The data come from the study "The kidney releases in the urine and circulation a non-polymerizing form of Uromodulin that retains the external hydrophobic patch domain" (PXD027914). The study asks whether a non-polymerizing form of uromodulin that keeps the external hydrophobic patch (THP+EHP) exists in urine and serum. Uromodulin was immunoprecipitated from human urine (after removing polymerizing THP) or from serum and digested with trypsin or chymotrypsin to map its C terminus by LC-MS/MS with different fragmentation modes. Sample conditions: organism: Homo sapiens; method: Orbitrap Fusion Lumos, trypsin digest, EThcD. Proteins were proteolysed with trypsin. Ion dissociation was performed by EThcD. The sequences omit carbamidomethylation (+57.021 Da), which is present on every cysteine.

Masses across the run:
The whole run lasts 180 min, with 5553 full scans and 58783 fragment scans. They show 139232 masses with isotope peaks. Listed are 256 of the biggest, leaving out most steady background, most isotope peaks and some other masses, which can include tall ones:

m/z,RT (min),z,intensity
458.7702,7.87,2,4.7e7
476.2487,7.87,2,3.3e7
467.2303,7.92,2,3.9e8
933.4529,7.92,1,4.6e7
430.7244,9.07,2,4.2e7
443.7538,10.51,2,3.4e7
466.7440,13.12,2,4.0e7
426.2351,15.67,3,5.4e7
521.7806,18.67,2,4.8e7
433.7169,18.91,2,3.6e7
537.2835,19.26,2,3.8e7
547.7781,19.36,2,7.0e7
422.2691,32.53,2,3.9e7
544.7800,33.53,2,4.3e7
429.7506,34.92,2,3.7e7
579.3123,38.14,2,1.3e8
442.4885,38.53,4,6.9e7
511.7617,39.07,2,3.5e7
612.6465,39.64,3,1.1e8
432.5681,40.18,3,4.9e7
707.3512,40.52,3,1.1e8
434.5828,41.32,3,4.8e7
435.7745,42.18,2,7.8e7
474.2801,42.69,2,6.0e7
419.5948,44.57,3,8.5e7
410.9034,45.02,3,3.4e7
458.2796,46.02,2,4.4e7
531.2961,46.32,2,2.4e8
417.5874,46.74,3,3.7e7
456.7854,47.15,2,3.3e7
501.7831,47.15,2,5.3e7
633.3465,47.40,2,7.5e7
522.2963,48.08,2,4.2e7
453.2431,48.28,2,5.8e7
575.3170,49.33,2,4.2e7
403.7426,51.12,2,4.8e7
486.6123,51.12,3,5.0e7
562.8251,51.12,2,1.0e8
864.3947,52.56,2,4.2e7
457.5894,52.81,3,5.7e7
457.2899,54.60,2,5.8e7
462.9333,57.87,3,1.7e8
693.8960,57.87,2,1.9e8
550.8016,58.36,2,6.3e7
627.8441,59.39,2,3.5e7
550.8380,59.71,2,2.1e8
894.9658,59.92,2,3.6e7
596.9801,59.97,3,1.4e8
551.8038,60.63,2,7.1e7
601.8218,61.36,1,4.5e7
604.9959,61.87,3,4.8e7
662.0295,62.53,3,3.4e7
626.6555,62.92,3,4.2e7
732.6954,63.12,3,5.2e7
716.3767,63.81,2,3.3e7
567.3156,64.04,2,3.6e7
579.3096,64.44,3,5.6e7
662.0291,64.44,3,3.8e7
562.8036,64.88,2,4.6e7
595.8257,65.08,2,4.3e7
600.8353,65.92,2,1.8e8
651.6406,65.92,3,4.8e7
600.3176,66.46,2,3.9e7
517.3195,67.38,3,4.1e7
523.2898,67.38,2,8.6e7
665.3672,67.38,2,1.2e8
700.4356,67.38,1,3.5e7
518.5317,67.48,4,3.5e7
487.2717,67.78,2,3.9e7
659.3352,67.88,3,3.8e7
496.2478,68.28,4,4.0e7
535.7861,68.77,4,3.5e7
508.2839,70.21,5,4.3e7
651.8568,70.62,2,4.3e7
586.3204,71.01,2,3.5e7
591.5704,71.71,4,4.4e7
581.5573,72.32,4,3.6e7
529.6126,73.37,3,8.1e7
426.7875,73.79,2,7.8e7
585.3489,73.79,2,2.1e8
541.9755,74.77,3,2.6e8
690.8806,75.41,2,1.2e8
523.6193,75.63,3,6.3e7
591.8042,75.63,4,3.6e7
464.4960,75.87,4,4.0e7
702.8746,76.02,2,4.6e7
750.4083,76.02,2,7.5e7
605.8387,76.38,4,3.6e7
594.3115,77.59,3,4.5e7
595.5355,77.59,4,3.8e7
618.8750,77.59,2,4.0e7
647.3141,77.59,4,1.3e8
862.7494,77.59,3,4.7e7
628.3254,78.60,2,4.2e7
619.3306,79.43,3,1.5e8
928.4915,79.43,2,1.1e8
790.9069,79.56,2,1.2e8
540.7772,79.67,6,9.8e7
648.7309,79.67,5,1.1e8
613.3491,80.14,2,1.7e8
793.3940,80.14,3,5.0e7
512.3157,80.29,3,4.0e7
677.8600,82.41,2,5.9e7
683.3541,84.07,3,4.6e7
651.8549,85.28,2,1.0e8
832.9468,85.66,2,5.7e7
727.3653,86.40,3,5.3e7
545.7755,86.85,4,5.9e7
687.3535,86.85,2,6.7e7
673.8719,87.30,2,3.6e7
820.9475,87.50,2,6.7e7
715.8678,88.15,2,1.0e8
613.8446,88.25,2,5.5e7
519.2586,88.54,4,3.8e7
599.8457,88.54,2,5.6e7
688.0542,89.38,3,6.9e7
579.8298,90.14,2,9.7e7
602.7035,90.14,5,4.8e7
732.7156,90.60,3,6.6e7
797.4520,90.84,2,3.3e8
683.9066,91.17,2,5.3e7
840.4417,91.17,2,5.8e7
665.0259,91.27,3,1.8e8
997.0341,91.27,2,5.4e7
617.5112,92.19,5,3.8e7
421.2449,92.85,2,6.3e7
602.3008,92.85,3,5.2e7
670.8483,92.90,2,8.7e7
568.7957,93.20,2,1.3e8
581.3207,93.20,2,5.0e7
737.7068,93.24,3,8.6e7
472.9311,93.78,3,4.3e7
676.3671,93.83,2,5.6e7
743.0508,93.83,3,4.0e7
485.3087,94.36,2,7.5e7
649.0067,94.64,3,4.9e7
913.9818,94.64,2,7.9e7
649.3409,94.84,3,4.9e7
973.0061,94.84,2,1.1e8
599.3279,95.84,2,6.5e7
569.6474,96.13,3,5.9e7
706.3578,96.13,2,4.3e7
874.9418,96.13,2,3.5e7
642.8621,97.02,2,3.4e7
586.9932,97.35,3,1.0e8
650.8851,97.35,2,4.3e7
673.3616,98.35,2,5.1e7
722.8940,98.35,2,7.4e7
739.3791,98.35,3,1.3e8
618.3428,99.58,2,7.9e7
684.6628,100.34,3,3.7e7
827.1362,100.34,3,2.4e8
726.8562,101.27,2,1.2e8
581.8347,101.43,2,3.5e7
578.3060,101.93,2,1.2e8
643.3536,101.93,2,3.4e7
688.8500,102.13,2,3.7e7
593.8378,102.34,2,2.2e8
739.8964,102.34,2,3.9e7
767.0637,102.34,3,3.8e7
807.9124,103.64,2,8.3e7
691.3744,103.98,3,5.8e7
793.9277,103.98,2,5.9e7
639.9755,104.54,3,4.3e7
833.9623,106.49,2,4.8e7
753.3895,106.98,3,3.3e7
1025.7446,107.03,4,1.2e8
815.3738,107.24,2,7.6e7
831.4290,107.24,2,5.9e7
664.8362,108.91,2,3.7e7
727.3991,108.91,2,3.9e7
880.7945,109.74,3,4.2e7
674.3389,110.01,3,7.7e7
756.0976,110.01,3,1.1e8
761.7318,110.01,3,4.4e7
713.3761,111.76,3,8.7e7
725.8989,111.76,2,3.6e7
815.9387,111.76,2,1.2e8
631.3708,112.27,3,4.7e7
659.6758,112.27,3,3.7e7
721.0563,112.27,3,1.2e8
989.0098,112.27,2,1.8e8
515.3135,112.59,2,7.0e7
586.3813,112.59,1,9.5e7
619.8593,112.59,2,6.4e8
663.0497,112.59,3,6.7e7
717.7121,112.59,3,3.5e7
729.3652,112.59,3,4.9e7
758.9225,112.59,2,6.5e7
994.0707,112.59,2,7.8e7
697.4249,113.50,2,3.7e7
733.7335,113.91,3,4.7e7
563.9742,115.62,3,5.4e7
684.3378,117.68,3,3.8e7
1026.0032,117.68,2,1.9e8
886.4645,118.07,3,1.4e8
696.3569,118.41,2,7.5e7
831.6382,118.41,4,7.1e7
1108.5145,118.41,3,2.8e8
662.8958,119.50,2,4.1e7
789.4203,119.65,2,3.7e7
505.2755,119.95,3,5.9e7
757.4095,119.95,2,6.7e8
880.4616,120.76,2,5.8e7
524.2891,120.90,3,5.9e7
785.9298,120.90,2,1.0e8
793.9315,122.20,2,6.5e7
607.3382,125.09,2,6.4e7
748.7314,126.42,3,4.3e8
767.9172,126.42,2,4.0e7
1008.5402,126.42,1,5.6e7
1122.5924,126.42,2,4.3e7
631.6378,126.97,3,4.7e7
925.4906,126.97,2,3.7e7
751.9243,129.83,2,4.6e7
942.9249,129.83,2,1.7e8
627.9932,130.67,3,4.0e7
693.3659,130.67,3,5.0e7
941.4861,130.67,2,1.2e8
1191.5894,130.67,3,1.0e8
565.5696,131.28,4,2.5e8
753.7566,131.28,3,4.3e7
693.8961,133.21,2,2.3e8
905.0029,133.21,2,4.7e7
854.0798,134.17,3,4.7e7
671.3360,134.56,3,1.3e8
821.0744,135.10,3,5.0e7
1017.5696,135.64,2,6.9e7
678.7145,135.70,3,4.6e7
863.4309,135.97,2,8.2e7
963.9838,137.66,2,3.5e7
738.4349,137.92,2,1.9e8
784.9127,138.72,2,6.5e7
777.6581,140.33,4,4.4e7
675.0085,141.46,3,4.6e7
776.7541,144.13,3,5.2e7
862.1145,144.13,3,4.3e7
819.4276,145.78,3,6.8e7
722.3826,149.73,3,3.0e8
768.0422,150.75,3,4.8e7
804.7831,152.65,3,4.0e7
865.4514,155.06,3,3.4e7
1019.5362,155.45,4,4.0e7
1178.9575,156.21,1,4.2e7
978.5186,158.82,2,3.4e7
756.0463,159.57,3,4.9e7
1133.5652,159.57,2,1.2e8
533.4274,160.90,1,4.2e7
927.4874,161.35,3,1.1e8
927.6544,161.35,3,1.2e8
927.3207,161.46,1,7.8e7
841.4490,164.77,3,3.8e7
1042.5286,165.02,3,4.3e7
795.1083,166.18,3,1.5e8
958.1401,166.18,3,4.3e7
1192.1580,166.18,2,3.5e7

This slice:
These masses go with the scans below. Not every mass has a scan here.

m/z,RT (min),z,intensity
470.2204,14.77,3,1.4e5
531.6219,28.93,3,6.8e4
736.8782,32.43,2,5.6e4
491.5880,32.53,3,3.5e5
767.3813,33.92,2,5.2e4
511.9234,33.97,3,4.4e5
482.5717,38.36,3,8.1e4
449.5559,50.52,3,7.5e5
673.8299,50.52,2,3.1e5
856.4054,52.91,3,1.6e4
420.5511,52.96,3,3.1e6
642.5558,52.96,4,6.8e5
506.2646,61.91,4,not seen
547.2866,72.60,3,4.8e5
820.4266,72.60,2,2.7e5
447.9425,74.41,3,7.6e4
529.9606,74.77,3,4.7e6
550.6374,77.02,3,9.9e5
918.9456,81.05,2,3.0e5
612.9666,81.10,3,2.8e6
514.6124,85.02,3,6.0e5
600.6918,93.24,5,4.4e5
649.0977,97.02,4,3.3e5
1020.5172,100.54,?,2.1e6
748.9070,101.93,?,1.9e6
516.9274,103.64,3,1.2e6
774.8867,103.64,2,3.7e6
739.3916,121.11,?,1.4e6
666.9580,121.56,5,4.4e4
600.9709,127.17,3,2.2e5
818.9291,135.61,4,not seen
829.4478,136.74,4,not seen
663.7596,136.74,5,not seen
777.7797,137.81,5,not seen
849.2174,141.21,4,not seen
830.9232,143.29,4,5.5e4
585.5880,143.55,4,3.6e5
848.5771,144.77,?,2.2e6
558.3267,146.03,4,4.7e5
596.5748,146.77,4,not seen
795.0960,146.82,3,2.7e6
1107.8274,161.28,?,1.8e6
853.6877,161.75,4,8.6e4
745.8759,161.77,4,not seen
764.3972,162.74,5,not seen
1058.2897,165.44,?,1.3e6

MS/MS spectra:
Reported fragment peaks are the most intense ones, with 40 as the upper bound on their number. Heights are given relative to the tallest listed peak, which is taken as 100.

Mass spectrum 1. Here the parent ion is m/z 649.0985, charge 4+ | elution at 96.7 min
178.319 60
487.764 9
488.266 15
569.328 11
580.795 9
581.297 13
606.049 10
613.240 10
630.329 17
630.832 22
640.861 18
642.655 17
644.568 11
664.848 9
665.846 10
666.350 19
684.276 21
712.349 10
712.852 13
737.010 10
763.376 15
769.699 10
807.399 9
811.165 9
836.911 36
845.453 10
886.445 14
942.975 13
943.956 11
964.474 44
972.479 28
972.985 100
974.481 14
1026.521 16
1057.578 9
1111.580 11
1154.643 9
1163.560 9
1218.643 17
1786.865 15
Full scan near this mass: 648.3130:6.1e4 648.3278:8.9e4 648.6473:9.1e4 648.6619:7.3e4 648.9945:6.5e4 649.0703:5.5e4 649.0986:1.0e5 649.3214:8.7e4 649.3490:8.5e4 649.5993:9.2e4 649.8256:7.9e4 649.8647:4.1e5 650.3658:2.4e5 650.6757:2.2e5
Possible peptides: {"GAAQGQALDASNVAVSSLKEHLGTLR": 0.60, "other": 0.40}
Annotated peaks:
- 569.328: z10(2+)
- 1026.521: c21(2+)
- 1111.580: c23(2+)
- 1218.643: c25(2+)

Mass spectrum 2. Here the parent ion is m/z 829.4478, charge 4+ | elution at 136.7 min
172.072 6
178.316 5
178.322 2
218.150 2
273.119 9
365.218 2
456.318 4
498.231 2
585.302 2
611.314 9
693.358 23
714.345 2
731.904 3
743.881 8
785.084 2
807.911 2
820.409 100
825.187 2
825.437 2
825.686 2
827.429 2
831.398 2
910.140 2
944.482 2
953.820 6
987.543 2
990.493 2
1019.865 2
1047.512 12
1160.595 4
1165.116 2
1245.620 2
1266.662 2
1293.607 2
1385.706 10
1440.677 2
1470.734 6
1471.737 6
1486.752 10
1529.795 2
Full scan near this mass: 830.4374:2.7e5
Possible peptides: {"ALGEDKDLKLPHQAGFNLGYIAYNVMPVLK": 0.60, "other": 0.40}
Annotated peaks:
- 456.318: y4
- 731.904: c13(2+)
- 825.187: precursor-NH3(4+)
- 825.437: precursor-NH3(4+) M+1
- 825.686: precursor-NH3(4+) M+2
- 910.140: b25(3+)
- 953.820: b26(3+)
- 987.543: c9
- 1019.865: z27(3+)
- 1165.116: z21(2+)
- 1266.662: c23(2+)

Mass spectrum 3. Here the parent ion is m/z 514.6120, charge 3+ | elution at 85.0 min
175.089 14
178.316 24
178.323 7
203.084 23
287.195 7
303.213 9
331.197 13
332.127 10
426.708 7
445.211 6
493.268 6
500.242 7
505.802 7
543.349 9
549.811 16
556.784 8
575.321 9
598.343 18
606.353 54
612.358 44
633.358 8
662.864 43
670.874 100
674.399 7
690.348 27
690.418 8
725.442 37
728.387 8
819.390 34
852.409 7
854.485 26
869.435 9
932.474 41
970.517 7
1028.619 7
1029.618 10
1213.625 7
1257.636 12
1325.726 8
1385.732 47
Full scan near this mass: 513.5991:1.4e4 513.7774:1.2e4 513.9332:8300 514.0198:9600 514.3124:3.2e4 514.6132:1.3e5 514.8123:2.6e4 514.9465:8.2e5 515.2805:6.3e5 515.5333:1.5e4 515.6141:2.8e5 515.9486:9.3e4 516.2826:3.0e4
Possible peptides: {"TPAPEGAEVFIVSPK": 0.60, "other": 0.40}
Annotated peaks:
- 331.197: y3
- 543.349: y5
- 674.399: z6
- 690.418: y6
- 852.409: b9
- 869.435: c9

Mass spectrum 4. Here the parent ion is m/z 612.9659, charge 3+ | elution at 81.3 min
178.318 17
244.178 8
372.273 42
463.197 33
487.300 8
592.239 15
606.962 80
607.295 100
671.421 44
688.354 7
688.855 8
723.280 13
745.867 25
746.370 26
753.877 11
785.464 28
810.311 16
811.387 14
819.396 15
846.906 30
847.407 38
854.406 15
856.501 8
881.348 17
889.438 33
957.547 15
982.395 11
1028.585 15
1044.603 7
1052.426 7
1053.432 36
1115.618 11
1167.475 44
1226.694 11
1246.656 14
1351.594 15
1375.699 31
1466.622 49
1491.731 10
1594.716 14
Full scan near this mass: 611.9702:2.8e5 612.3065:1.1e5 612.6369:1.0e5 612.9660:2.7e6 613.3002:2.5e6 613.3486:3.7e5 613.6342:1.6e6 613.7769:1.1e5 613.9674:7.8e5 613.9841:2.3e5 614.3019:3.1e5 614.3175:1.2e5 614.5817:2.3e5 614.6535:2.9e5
Possible peptides: {"QAMDEMSATANAIDKLK": 0.99}
Annotated peaks:
- 244.178: z2
- 372.273: z3
- 463.197: c4
- 487.300: z4
- 592.239: c5
- 606.962: precursor-H2O(3+)
- 607.295: precursor-NH3(3+)
- 671.421: z6
- 688.354: z13(2+)
- 688.855: z13(2+) M+1
- 723.280: c6
- 745.867: z14(2+)
- 746.370: z14(2+) M+1
- 753.877: y14(2+)
- 785.464: z7
- 810.311: c7
- 811.387: z15(2+)
- 819.396: y15(2+)
- 846.906: z16(2+)
- 847.407: z16(2+) M+1
- 854.406: c16(2+)
- 856.501: z8
- 881.348: c8
- 957.547: z9
- 982.395: c9
- 1028.585: z10
- 1044.603: y10
- 1052.426: c10-H
- 1053.432: c10
- 1115.618: z11
- 1167.475: c11
- 1246.656: z12
- 1351.594: c13
- 1375.699: z13
- 1466.622: c14
- 1491.731: z14+H
- 1594.716: c15

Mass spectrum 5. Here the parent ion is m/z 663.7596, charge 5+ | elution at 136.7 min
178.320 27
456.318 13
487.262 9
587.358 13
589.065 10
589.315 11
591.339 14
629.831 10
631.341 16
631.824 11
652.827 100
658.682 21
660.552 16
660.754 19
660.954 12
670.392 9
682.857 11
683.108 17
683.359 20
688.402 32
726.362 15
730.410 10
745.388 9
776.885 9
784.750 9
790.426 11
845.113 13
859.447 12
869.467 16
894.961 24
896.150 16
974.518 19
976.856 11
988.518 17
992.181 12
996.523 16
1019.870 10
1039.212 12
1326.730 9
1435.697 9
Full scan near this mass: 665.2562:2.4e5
Possible peptides: {"ALGEDKDLKLPHQAGFNLGYIAYNVMPVLK": 0.90}
Annotated peaks:
- 456.318: y4
- 587.358: y5
- 631.341: c6
- 784.750: b22(3+)
- 790.426: c22(3+)
- 859.447: c8
- 869.467: c16(2+)
- 974.518: b18(2+)
- 976.856: z26(3+)
- 1019.870: z27(3+)

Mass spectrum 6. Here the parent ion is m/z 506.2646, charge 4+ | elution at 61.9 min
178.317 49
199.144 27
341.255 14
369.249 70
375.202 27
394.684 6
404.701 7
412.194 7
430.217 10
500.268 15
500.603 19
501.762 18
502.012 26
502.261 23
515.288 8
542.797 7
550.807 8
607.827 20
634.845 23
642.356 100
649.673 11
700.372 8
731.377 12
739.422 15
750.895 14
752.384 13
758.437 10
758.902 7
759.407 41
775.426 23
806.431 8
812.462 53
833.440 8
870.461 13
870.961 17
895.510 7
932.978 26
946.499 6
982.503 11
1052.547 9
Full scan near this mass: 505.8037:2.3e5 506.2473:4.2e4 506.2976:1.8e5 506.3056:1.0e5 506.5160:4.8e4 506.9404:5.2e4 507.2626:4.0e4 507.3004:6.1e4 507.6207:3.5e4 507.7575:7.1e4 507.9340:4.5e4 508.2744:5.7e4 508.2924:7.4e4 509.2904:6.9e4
Possible peptides: {"EHQQTALNAVAAGLKDAER": 0.99}
Annotated peaks:
- 375.202: y3
- 404.701: b7(2+)
- 412.194: c3
- 501.762: precursor-H2O(4+)
- 502.012: precursor-NH3(4+)
- 502.261: precursor-NH3(4+) M+1
- 515.288: y10(2+)
- 542.797: z11(2+)
- 550.807: y11(2+)
- 607.827: y12(2+)
- 775.426: c15(2+)
- 806.431: z16(2+)
- 870.461: z17(2+)
- 870.961: z17(2+) M+1
- 932.978: c18(2+)

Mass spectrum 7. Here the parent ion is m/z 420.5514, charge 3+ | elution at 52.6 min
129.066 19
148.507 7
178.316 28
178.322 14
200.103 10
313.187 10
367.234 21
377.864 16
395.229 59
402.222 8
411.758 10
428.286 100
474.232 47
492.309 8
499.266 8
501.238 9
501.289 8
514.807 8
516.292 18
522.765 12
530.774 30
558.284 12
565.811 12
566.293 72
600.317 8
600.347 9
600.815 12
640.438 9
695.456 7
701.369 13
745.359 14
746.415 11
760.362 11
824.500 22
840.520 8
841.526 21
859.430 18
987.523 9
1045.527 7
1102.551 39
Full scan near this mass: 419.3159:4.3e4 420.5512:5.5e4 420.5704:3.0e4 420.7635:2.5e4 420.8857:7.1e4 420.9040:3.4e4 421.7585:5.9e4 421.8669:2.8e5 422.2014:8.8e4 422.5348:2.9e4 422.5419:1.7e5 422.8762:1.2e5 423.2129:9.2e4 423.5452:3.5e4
Possible peptides: {"GAALWDEVKDR": 0.99}
Annotated peaks:
- 129.066: b2
- 200.103: b3
- 313.187: b4
- 377.864: y9(3+)
- 402.222: z3
- 474.232: y7(2+)
- 499.266: b5
- 501.289: z4
- 516.292: c5
- 522.765: z8(2+)
- 530.774: y8(2+)
- 558.284: z9(2+)
- 566.293: y9(2+)
- 745.359: z6
- 760.362: c7
- 859.430: c8
- 987.523: c9
- 1045.527: z8+H
- 1102.551: c10

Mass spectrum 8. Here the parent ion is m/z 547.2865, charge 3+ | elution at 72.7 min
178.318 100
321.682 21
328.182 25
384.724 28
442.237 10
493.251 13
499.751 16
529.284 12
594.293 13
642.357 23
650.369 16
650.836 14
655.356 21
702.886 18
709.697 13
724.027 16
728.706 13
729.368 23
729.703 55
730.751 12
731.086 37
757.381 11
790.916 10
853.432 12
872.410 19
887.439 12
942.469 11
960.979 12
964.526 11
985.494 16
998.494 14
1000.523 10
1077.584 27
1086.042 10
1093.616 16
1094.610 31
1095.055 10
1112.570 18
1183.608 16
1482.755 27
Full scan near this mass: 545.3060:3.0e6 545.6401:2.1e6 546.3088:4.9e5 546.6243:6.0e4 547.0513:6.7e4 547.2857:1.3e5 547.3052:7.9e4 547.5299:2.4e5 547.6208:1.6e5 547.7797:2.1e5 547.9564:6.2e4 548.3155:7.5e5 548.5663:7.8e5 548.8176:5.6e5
Possible peptides: {"HYQIIIDDPAEVAR": 0.99}
Annotated peaks:
- 321.682: y6(2+)
- 328.182: b5(2+)
- 384.724: b6(2+)
- 442.237: b7(2+)
- 493.251: y9(2+)
- 499.751: b8(2+)
- 529.284: z5
- 642.357: y6
- 655.356: b5
- 757.381: y7
- 872.410: y8
- 985.494: y9
- 998.494: b8
- 1112.570: c9
- 1183.608: c10
- 1482.755: c13

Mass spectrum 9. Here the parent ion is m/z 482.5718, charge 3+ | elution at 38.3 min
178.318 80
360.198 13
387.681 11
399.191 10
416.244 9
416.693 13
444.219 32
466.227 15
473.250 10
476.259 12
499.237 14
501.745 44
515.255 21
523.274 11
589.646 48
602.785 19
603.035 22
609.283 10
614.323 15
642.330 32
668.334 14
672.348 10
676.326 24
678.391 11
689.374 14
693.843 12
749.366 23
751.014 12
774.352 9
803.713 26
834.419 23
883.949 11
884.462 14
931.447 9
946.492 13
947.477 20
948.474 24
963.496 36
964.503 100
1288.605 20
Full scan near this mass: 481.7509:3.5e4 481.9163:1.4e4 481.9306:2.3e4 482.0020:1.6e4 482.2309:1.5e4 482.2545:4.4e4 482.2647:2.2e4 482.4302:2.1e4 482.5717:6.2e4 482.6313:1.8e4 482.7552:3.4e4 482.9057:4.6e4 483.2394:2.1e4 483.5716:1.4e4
Possible peptides: {"RGEMVVCVAPDGR": 0.99}
Annotated peaks:
- 360.198: c3
- 387.681: y7(2+)
- 416.693: b7(2+)
- 444.219: y4
- 466.227: b8(2+)
- 499.237: z5
- 501.745: b9(2+)
- 515.255: y5
- 614.323: y6
- 672.348: b6
- 689.374: c6
- 774.352: y7
- 931.447: b8
- 948.474: c8
- 1288.605: c12

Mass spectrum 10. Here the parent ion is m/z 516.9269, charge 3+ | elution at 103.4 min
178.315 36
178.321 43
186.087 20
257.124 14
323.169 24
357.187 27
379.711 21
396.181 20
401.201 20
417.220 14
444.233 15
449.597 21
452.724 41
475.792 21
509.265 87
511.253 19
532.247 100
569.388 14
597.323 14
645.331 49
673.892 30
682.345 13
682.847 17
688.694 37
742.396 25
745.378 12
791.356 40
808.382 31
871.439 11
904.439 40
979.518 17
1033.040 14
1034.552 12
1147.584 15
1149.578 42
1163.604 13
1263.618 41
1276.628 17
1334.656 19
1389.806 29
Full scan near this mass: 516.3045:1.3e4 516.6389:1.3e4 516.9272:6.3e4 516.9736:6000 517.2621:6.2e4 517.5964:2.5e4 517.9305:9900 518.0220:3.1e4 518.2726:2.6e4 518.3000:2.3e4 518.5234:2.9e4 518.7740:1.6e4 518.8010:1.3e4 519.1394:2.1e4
Possible peptides: {"NAAEYIELIDNARG": 0.99}
Annotated peaks:
- 186.087: b2
- 257.124: b3
- 323.169: y6(2+)
- 379.711: y7(2+)
- 401.201: z4
- 417.220: y4
- 444.233: y8(2+)
- 511.253: precursor-NH3(3+)
- 532.247: y5
- 645.331: y6
- 682.345: y12(2+)
- 682.847: y12(2+) M+1
- 742.396: z7
- 791.356: b7
- 808.382: c7
- 871.439: z8
- 904.439: b8
- 1034.552: c9
- 1147.584: z10
- 1149.578: c10
- 1163.604: y10
- 1263.618: c11
- 1276.628: z11
- 1334.656: c12

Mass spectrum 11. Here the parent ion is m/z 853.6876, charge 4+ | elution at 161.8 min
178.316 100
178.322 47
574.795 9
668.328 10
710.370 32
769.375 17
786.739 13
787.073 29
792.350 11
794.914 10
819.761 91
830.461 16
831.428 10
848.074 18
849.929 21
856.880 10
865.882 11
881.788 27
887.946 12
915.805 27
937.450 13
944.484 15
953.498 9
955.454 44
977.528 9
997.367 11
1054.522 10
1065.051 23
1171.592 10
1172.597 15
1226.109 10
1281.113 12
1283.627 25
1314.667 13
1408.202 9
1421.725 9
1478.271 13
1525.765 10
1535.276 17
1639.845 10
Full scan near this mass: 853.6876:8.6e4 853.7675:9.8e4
Possible peptides: {"YYDILTWVTQPQLEGNQVVEGNLHVPGVDK": 0.90}
Annotated peaks:
- 574.795: z11(2+)
- 668.328: b5
- 710.370: y20(3+)
- 769.375: b6
- 786.739: y22(3+)
- 787.073: y22(3+) M+1
- 794.914: z15(2+)
- 819.761: y23(3+)
- 831.428: y16(2+)
- 881.788: y24(3+)
- 887.946: z17(2+)
- 937.450: b7-H2O
- 944.484: z18(2+)
- 955.454: b7
- 1054.522: b8
- 1065.051: y20(2+)
- 1171.592: z22(2+)
- 1172.597: c9
- 1283.627: b10
- 1408.202: c24(2+)
- 1525.765: c12
- 1535.276: z28(2+)

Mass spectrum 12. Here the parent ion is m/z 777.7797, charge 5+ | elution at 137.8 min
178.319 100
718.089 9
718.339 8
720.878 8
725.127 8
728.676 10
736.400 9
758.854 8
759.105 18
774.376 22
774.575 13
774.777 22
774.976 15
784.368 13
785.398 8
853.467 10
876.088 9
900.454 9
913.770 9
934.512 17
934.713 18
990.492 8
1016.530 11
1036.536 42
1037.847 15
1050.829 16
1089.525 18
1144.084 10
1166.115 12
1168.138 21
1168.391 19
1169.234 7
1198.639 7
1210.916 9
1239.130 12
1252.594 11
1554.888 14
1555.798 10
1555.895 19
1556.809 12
Possible peptides: {"THQFAEDAGPMAHAVRPDSFIEISNFYTLTVYEK": 0.60, "other": 0.40}
Annotated peaks:
- 736.400: z6
- 774.376: precursor-NH3(5+)
- 774.575: precursor-NH3(5+) M+1
- 774.777: precursor-NH3(5+) M+2
- 774.976: precursor-NH3(5+) M+3
- 853.467: y7
- 913.770: c25(3+)
- 990.492: z26(3+)
- 1016.530: y8
- 1050.829: c28(3+)
- 1210.916: z32(3+)
- 1252.594: c33(3+)

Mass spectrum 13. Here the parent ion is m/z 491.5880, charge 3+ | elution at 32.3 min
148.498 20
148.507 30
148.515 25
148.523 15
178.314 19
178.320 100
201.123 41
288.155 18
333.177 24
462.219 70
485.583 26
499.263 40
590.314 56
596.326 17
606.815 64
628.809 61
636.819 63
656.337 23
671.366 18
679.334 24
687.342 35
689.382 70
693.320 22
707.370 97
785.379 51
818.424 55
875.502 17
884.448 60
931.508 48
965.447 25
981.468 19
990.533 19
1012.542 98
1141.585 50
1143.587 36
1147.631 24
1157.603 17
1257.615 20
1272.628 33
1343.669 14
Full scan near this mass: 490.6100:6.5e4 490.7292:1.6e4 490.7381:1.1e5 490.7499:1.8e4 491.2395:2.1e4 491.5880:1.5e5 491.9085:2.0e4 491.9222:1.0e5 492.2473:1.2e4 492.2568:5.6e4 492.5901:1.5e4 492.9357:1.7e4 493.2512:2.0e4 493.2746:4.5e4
Possible peptides: {"VTDEKVELDPEAK": 0.99}
Annotated peaks:
- 201.123: b2
- 288.155: a3
- 333.177: c3
- 462.219: c4
- 485.583: precursor-H2O(3+)
- 590.314: c5
- 628.809: z11(2+)
- 636.819: y11(2+)
- 656.337: z6
- 679.334: z12(2+)
- 687.342: y12(2+)
- 689.382: c6
- 785.379: z7
- 818.424: c7
- 884.448: z8
- 931.508: c8
- 1012.542: z9
- 1141.585: z10
- 1143.587: c10
- 1157.603: y10
- 1257.615: z11+H
- 1272.628: y11
- 1343.669: c12

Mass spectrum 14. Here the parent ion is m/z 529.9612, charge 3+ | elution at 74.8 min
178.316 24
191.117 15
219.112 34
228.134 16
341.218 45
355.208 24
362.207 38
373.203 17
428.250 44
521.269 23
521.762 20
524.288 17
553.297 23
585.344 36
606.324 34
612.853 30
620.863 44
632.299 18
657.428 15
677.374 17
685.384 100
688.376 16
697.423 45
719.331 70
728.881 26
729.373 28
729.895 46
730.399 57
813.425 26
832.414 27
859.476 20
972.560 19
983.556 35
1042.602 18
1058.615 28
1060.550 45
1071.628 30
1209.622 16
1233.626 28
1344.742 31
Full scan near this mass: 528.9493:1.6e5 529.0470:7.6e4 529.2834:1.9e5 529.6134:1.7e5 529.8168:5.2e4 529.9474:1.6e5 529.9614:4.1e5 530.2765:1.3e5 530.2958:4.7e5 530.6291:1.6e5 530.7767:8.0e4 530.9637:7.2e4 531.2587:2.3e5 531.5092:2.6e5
Possible peptides: {"AFEAGLRPIVCINK": 0.99}
Annotated peaks:
- 191.117: a2
- 219.112: b2
- 228.134: int IN
- 373.203: b7(2+)
- 524.288: precursor-NH3(3+)
- 585.344: y10(2+)
- 606.324: c6
- 612.853: z11(2+)
- 620.863: y11(2+)
- 677.374: z12(2+)
- 685.384: y12(2+)
- 729.895: c13(2+)
- 730.399: z6
- 859.476: c8
- 972.560: c9
- 983.556: z8
- 1071.628: c10
- 1344.742: c12

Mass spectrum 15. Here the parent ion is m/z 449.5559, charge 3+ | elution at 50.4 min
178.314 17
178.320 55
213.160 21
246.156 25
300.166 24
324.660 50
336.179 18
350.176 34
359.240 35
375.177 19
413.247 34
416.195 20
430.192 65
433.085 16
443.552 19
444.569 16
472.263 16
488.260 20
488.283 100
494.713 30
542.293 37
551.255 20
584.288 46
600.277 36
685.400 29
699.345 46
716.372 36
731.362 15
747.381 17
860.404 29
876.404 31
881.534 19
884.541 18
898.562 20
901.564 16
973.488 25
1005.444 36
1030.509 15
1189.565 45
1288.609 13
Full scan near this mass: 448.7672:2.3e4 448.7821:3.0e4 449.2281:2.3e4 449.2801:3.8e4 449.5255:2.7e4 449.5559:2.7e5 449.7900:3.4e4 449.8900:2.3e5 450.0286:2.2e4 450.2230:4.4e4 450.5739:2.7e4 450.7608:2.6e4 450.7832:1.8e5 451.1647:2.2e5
Possible peptides: {"YHGIEVCELAR": 0.99}
Annotated peaks:
- 246.156: y2
- 324.660: y5(2+)
- 350.176: b6(2+)
- 359.240: y3
- 375.177: c3
- 430.192: b7(2+)
- 443.552: precursor-H2O(3+)
- 472.263: z4
- 488.260: c4
- 488.283: y4
- 494.713: b8(2+)
- 551.255: b9(2+)
- 584.288: z10(2+)
- 600.277: b5
- 699.345: b6
- 716.372: c6
- 731.362: z6
- 747.381: y6
- 860.404: z7
- 876.404: c7
- 973.488: z8
- 1005.444: c8
- 1030.509: z9
- 1189.565: c10

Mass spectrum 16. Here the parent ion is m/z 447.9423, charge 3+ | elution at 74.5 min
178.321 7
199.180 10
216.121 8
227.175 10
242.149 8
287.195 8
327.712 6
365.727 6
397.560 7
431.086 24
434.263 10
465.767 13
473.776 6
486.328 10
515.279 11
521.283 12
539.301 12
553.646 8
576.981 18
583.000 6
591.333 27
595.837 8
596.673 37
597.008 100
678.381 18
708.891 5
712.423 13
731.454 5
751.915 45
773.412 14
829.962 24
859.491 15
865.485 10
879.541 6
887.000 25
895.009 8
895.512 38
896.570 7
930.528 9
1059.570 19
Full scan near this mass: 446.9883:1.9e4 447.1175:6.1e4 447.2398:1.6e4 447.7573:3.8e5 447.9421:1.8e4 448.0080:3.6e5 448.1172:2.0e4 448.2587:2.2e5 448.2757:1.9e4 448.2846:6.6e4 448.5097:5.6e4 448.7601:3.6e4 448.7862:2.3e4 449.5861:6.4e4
Possible peptides: unassigned

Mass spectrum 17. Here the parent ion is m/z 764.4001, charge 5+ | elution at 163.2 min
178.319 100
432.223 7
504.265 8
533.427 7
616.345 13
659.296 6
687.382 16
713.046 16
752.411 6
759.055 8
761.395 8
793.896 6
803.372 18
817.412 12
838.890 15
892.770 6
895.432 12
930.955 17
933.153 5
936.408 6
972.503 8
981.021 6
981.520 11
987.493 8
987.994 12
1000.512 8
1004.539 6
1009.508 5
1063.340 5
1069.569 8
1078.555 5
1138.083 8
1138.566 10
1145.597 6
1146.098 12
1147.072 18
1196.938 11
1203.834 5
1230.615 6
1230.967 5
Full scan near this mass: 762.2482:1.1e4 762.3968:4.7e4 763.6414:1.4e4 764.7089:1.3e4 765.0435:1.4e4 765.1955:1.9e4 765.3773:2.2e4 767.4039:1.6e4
Possible peptides: unknown

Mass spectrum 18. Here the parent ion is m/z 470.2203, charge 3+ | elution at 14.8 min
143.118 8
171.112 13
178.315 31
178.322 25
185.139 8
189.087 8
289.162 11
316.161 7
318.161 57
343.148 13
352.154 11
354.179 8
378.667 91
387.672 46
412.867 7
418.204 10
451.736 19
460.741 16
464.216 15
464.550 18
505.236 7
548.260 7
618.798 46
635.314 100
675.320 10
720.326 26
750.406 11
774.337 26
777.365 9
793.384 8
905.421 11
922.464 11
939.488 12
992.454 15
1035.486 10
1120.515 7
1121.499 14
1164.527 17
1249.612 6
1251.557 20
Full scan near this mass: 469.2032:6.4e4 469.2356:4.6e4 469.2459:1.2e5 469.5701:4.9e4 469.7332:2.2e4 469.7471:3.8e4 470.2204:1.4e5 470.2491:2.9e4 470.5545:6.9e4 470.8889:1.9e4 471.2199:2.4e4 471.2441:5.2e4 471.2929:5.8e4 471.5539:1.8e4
Possible peptides: {"RDESQSAPFESR": 0.99}
Annotated peaks:
- 289.162: c2
- 318.161: y5(2+)
- 343.148: b6-H2O(2+)
- 352.154: b6(2+)
- 378.667: b7-H2O(2+)
- 387.672: b7(2+)
- 418.204: c3
- 464.216: precursor-H2O(3+)
- 464.550: precursor-H2O(3+) M+1
- 505.236: c4
- 635.314: y5
- 720.326: c6
- 774.337: b7
- 777.365: z7
- 793.384: y7
- 905.421: z8
- 992.454: z9
- 1035.486: c9
- 1121.499: z10
- 1164.527: c10
- 1251.557: c11

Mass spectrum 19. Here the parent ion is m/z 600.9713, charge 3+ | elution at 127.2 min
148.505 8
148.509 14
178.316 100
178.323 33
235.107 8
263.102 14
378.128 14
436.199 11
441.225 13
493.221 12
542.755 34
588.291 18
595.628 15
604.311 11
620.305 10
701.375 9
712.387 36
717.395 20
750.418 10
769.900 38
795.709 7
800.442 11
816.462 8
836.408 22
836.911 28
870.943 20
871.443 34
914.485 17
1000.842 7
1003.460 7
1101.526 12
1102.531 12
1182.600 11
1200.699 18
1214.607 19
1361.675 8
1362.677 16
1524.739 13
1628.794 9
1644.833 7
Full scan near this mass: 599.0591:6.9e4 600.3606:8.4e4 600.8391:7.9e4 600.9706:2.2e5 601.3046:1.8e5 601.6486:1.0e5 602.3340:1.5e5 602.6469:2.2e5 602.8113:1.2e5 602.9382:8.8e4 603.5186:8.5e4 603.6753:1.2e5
Possible peptides: {"DFDPKNPGNVLFYFK": 0.99}
Annotated peaks:
- 235.107: a2
- 263.102: b2
- 378.128: b3
- 436.199: b8(2+)
- 441.225: z3
- 493.221: b9(2+)
- 542.755: b10(2+)
- 588.291: z4
- 604.311: y4
- 620.305: c5
- 701.375: z5
- 712.387: y12(2+)
- 717.395: y5
- 769.900: y13(2+)
- 800.442: z6
- 816.462: y6
- 836.408: c14(2+)
- 836.911: c14(2+) M+1
- 914.485: z7
- 1101.526: c10
- 1102.531: c10 M+1
- 1182.600: z10
- 1214.607: c11
- 1361.675: c12
- 1524.739: c13

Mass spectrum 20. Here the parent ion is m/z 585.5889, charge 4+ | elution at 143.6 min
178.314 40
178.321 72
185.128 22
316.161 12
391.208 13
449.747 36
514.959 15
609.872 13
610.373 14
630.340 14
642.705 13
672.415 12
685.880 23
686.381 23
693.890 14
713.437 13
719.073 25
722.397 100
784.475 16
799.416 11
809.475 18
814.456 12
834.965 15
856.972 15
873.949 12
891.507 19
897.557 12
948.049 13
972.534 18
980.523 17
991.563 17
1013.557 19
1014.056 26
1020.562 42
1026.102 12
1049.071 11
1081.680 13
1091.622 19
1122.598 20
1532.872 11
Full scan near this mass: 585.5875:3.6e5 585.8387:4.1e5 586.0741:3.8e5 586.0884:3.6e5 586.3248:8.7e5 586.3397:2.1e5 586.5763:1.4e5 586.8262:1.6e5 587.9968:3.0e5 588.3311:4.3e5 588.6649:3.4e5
Possible peptides: {"IAVMPLAALALHTPDHILSLSR": 0.99}
Annotated peaks:
- 185.128: b2
- 609.872: c12(2+)
- 610.373: c12(2+) M+1
- 630.340: z11(2+)
- 672.415: z6
- 685.880: y12-H2O(2+)
- 686.381: y12-H2O(2+) M+1
- 713.437: c7
- 719.073: y20(3+)
- 722.397: z13(2+)
- 784.475: c8
- 809.475: z7
- 814.456: z15(2+)
- 834.965: c16(2+)
- 891.507: c17(2+)
- 897.557: c9
- 948.049: c18(2+)
- 991.563: c19(2+)
- 1020.562: z19(2+)
- 1081.680: c11
- 1091.622: c21(2+)
- 1122.598: z10

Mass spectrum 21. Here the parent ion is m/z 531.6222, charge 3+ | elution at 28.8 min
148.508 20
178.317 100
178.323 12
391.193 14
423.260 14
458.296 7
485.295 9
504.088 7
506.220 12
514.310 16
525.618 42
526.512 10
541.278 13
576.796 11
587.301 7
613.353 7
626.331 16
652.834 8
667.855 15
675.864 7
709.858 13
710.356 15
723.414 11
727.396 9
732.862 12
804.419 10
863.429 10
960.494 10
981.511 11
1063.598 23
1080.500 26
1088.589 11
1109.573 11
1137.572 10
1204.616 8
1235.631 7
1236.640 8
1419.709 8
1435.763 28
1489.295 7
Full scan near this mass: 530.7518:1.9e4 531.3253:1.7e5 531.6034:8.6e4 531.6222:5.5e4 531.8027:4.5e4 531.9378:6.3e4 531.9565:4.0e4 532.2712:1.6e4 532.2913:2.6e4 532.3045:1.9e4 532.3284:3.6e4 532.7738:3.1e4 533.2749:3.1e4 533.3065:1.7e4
Possible peptides: {"EIVVAGHSGGGQVVQR": 0.99}
Annotated peaks:
- 423.260: b4-H2O
- 458.296: c4
- 485.295: z4
- 525.618: precursor-H2O(3+)
- 541.278: y11(2+)
- 576.796: y12(2+)
- 587.301: b13-H2O(2+)
- 613.353: z5
- 626.331: y13(2+)
- 667.855: z14(2+)
- 675.864: y14(2+)
- 723.414: c7
- 727.396: z7
- 981.511: c11
- 1109.573: c12
- 1137.572: z12+H
- 1235.631: z13
- 1236.640: z13+H
- 1435.763: c15

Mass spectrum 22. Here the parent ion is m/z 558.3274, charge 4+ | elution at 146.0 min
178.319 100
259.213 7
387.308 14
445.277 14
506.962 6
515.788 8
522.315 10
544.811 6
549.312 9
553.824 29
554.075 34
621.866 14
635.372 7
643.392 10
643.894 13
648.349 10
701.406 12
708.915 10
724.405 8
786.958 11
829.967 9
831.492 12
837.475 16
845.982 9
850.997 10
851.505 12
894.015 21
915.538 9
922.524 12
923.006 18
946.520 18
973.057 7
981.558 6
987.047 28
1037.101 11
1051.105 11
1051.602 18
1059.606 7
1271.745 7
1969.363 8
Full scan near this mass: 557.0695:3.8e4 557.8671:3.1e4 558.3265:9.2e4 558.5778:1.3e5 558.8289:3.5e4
Possible peptides: {"LKEGITATDLVLTVTQMLRK": 0.99}
Annotated peaks:
- 259.213: c2
- 445.277: c4
- 553.824: precursor-H2O(4+)
- 554.075: precursor-NH3(4+)
- 643.392: z11(2+)
- 643.894: z11(2+) M+1
- 708.915: y12(2+)
- 786.958: c15(2+)
- 831.492: c8
- 837.475: z15(2+)
- 850.997: c16(2+)
- 851.505: c16(2+) M+1
- 894.015: z16(2+)
- 922.524: z17(2+)
- 946.520: c9
- 973.057: c18(2+)
- 987.047: z18(2+)
- 1051.105: c19(2+)
- 1051.602: c19(2+) M+1
- 1059.606: c10
- 1271.745: c12

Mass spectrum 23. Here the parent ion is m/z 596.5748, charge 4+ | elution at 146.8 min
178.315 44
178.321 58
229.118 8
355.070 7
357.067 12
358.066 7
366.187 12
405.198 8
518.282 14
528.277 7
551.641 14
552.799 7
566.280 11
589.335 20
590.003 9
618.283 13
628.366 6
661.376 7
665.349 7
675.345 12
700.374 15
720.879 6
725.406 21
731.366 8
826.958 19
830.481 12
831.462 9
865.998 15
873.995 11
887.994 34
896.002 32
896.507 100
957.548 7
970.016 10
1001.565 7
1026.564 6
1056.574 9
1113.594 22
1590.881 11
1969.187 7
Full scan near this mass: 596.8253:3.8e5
Possible peptides: {"VTDILKEGQEVEVLVLDVDNR": 0.90}
Annotated peaks:
- 366.187: y6(2+)
- 618.283: y5
- 700.374: y12(2+)
- 720.879: b13(2+)
- 731.366: y6
- 826.958: b15(2+)
- 970.016: z17(2+)
- 1001.565: c9
- 1026.564: z9
- 1056.574: c19(2+)

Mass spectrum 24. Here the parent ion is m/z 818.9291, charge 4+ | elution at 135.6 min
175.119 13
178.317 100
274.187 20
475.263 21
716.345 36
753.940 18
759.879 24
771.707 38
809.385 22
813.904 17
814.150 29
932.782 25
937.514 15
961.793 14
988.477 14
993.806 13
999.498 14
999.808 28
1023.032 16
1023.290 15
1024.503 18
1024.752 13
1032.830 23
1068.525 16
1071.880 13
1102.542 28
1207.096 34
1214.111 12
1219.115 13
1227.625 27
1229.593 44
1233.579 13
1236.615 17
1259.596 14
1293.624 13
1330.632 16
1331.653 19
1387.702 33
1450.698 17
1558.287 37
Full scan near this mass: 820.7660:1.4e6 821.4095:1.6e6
Possible peptides: {"EAVRESLLDEQEGADALMVKPAGAYLDIIR": 0.60, "other": 0.40}
Annotated peaks:
- 175.119: y1
- 937.514: y18(2+)
- 1214.111: c23(2+)
- 1387.702: c26(2+)
- 1558.287: c29(2+)

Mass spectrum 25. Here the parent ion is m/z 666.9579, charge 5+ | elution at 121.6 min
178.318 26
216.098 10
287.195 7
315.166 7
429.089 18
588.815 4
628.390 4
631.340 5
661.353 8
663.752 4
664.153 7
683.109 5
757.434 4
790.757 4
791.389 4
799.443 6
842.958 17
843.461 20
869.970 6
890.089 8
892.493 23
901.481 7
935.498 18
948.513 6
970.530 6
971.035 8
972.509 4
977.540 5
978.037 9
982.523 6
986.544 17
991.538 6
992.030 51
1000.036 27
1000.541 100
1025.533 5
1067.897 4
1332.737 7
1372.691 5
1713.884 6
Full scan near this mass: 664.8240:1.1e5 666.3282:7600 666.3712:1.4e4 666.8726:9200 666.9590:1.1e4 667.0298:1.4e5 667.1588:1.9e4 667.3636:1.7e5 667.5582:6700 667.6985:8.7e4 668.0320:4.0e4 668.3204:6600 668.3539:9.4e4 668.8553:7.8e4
Possible peptides: {"ALGEDKDLKLPHQAGFNLGYIAYNVM[+15.9949]PVLK": 0.60, "other": 0.40}
Annotated peaks:
- 631.340: c6
- 799.443: y7-NH3
- 935.498: z17(2+)
- 970.530: b9
- 986.544: c9-H
- 1067.897: c29(3+)

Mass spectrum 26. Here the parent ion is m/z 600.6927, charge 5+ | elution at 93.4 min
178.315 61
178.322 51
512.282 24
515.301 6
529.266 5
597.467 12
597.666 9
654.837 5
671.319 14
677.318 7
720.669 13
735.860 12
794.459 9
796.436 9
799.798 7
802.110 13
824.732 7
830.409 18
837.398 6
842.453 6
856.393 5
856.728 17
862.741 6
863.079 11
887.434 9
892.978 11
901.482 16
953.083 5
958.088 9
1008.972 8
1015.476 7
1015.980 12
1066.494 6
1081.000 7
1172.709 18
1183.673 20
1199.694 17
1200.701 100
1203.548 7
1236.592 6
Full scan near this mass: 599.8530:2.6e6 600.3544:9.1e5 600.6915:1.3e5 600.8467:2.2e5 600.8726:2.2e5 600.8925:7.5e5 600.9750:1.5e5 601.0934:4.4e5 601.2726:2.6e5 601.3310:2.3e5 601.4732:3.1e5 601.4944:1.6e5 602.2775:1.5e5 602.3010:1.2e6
Possible peptides: unknown

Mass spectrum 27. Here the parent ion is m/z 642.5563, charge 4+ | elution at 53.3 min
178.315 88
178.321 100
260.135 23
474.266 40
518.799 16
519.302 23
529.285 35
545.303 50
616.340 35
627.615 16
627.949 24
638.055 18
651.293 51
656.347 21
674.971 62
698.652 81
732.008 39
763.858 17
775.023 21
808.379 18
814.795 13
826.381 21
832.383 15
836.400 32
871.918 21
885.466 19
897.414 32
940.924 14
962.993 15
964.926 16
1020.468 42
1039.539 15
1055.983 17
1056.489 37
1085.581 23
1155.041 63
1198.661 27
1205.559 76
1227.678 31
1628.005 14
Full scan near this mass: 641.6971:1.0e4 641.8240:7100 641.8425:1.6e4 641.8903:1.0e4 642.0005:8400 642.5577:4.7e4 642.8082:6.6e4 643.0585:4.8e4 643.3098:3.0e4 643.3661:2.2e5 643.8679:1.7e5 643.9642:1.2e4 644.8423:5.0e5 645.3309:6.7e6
Possible peptides: {"GANAGHATEANMDRLDGAGAAAAVEAR": 0.90}
Annotated peaks:
- 260.135: c3
- 474.266: y4
- 529.285: z5
- 545.303: y5
- 616.340: y6
- 627.615: b20(3+)
- 627.949: b20(3+) M+1
- 638.055: precursor-H2O(4+)
- 651.293: b21(3+)
- 656.347: z14(2+)
- 674.971: b22(3+)
- 698.652: b23(3+)
- 763.858: c15(2+)
- 808.379: z25(3+)
- 826.381: c9
- 836.400: z17(2+)
- 871.918: z18(2+)
- 897.414: c10
- 940.924: b20(2+)
- 1020.468: c22(2+)
- 1055.983: c23(2+)
- 1056.489: c23(2+) M+1
- 1155.041: z24(2+)
- 1205.559: c26(2+)

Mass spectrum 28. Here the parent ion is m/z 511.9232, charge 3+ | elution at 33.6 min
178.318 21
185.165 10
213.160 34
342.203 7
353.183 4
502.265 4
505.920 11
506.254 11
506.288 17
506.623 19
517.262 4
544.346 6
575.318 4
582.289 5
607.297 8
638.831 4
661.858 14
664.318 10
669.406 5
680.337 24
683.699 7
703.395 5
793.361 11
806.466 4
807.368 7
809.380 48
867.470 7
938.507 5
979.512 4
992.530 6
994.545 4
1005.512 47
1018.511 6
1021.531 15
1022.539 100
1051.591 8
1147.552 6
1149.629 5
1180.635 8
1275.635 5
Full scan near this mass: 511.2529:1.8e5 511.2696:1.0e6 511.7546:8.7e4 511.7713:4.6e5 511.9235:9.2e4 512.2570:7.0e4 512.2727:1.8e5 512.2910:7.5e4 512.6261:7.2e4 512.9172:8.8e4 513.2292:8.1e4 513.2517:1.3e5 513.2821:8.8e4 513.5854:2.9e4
Possible peptides: {"EQLENHPELPAEK": 0.90}
Annotated peaks:
- 353.183: b3-H2O
- 505.920: precursor-H2O(3+)
- 506.254: precursor-H2O(3+) M+1
- 517.262: c4
- 582.289: y10(2+)
- 638.831: y11(2+)
- 1018.511: z9
- 1147.552: z10
- 1275.635: c11

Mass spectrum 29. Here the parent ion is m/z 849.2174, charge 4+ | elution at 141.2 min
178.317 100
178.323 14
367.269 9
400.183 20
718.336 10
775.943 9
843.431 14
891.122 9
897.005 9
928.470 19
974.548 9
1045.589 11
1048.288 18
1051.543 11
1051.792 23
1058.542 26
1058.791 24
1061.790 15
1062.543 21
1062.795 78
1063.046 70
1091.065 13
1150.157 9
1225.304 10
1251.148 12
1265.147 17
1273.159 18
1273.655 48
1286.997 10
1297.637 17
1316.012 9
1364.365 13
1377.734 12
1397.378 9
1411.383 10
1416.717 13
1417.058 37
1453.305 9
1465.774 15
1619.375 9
Possible peptides: {"SADSLEPLQIHPLPSELKPLLDTQNQLLQR": 0.60, "other": 0.40}
Annotated peaks:
- 775.943: z13(2+)
- 897.005: z15(2+)
- 1045.589: z18(2+)
- 1377.734: c25(2+)

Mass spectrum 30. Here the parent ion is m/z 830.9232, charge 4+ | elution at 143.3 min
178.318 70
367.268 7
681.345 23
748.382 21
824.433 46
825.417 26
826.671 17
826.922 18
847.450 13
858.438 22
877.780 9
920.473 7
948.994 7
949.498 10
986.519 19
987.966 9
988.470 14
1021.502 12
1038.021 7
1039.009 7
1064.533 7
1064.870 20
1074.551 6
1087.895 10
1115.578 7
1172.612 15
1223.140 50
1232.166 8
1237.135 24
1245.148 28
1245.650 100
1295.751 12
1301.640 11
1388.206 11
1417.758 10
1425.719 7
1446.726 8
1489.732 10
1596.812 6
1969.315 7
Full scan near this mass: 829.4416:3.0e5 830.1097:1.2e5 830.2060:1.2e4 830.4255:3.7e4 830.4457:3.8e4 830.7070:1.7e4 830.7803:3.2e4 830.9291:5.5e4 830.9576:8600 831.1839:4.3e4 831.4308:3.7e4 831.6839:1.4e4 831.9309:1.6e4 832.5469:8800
Possible peptides: {"LLQIDHPDTLLAHPADEFVSNFVGQDSTLK": 0.90}
Annotated peaks:
- 748.382: y7
- 825.417: b22(3+)
- 826.671: precursor-NH3(4+)
- 826.922: precursor-NH3(4+) M+1
- 847.450: y8
- 858.438: b23(3+)
- 948.994: c17(2+)
- 949.498: c17(2+) M+1
- 987.966: z18(2+)
- 988.470: z18(2+) M+1
- 1064.533: c29(3+)
- 1064.870: c29(3+) M+1
- 1115.578: c20(2+)
- 1388.206: c25(2+)
- 1425.719: z13

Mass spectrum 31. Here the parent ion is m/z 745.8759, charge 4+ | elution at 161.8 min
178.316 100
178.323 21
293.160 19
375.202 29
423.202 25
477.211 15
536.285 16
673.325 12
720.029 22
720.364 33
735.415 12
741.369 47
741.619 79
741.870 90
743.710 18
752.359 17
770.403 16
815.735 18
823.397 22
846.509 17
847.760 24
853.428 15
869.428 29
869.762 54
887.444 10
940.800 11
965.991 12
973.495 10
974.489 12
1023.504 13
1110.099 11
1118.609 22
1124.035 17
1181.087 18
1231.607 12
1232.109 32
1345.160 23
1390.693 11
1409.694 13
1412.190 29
Possible peptides: {"FAGVPVFNGLTAEFHPTQMIADTLTM[+15.9949]R": 0.90}
Annotated peaks:
- 293.160: c3
- 375.202: b4
- 423.202: y3
- 536.285: y4
- 735.415: c7
- 741.369: precursor-H2O(4+)
- 741.619: precursor-NH3(4+)
- 741.870: precursor-NH3(4+) M+1
- 752.359: y6
- 823.397: y7
- 869.428: y23(3+)
- 869.762: y23(3+) M+1
- 965.991: c18(2+)
- 1124.035: z20(2+)
- 1181.087: c22(2+)
- 1231.607: c23(2+)
- 1232.109: c23(2+) M+1
- 1345.160: z24(2+)
- 1412.190: c26(2+)

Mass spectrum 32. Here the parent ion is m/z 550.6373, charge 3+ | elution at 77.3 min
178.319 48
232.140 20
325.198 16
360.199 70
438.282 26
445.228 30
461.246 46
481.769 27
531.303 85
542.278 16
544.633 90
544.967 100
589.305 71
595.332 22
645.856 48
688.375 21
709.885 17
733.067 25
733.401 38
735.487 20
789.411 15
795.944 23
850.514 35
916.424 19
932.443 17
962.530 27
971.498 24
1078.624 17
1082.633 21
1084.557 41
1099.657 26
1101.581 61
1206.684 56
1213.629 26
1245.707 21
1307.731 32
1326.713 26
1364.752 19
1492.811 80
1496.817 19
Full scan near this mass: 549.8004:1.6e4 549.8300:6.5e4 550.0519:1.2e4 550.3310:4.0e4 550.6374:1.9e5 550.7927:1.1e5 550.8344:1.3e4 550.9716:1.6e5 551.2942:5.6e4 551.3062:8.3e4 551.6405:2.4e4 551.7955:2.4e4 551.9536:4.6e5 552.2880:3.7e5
Possible peptides: {"HGILLIADEVQTGAGR": 0.99}
Annotated peaks:
- 232.140: y2
- 325.198: c3
- 360.199: y4
- 438.282: c4
- 445.228: z5
- 461.246: y5
- 481.769: b9(2+)
- 531.303: b10(2+)
- 544.633: precursor-H2O(3+)
- 544.967: precursor-NH3(3+)
- 589.305: y6
- 595.332: b11(2+)
- 645.856: b12(2+)
- 688.375: y7
- 709.885: b14(2+)
- 735.487: c7
- 850.514: c8
- 916.424: z9
- 932.443: y9
- 962.530: b9
- 1078.624: c10
- 1206.684: c11
- 1213.629: z12
- 1307.731: c12
- 1326.713: z13
- 1364.752: c13
- 1492.811: c15
- 1496.817: z15

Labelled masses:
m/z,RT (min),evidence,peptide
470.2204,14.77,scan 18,RDESQSAPFESR
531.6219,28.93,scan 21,EIVVAGHSGGGQVVQR
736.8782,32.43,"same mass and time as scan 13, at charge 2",VTDEKVELDPEAK
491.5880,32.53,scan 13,VTDEKVELDPEAK
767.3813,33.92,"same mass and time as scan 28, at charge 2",EQLENHPELPAEK
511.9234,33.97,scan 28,EQLENHPELPAEK
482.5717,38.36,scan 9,RGEMVVCVAPDGR
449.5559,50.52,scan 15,YHGIEVCELAR
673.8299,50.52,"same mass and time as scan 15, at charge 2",YHGIEVCELAR
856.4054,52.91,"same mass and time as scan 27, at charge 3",GANAGHATEANMDRLDGAGAAAAVEAR
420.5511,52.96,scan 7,GAALWDEVKDR
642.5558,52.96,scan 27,GANAGHATEANMDRLDGAGAAAAVEAR
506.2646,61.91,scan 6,EHQQTALNAVAAGLKDAER
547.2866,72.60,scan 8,HYQIIIDDPAEVAR
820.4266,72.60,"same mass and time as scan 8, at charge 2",HYQIIIDDPAEVAR
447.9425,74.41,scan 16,unlabelled
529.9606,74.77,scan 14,AFEAGLRPIVCINK
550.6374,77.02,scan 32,HGILLIADEVQTGAGR
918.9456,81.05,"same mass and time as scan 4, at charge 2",QAMDEMSATANAIDKLK
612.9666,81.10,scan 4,QAMDEMSATANAIDKLK
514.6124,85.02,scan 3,TPAPEGAEVFIVSPK (uncertain)
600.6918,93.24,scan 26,unlabelled
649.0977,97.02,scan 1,GAAQGQALDASNVAVSSLKEHLGTLR (uncertain)
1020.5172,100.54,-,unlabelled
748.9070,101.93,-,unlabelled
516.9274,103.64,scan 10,NAAEYIELIDNARG
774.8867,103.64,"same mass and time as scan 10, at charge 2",NAAEYIELIDNARG
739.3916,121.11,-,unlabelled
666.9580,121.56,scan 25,ALGEDKDLKLPHQAGFNLGYIAYNVM[+15.9949]PVLK (uncertain)
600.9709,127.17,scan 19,DFDPKNPGNVLFYFK
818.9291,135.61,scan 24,EAVRESLLDEQEGADALMVKPAGAYLDIIR (uncertain)
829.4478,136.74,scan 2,ALGEDKDLKLPHQAGFNLGYIAYNVMPVLK (uncertain)
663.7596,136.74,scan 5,ALGEDKDLKLPHQAGFNLGYIAYNVMPVLK
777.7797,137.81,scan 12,THQFAEDAGPMAHAVRPDSFIEISNFYTLTVYEK (uncertain)
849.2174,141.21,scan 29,SADSLEPLQIHPLPSELKPLLDTQNQLLQR (uncertain)
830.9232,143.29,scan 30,LLQIDHPDTLLAHPADEFVSNFVGQDSTLK
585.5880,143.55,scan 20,IAVMPLAALALHTPDHILSLSR
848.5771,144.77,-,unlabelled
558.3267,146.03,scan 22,LKEGITATDLVLTVTQMLRK
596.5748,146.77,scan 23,VTDILKEGQEVEVLVLDVDNR
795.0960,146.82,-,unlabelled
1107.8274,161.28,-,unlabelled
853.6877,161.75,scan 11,YYDILTWVTQPQLEGNQVVEGNLHVPGVDK
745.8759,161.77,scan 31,FAGVPVFNGLTAEFHPTQMIADTLTM[+15.9949]R
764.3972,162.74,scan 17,unlabelled
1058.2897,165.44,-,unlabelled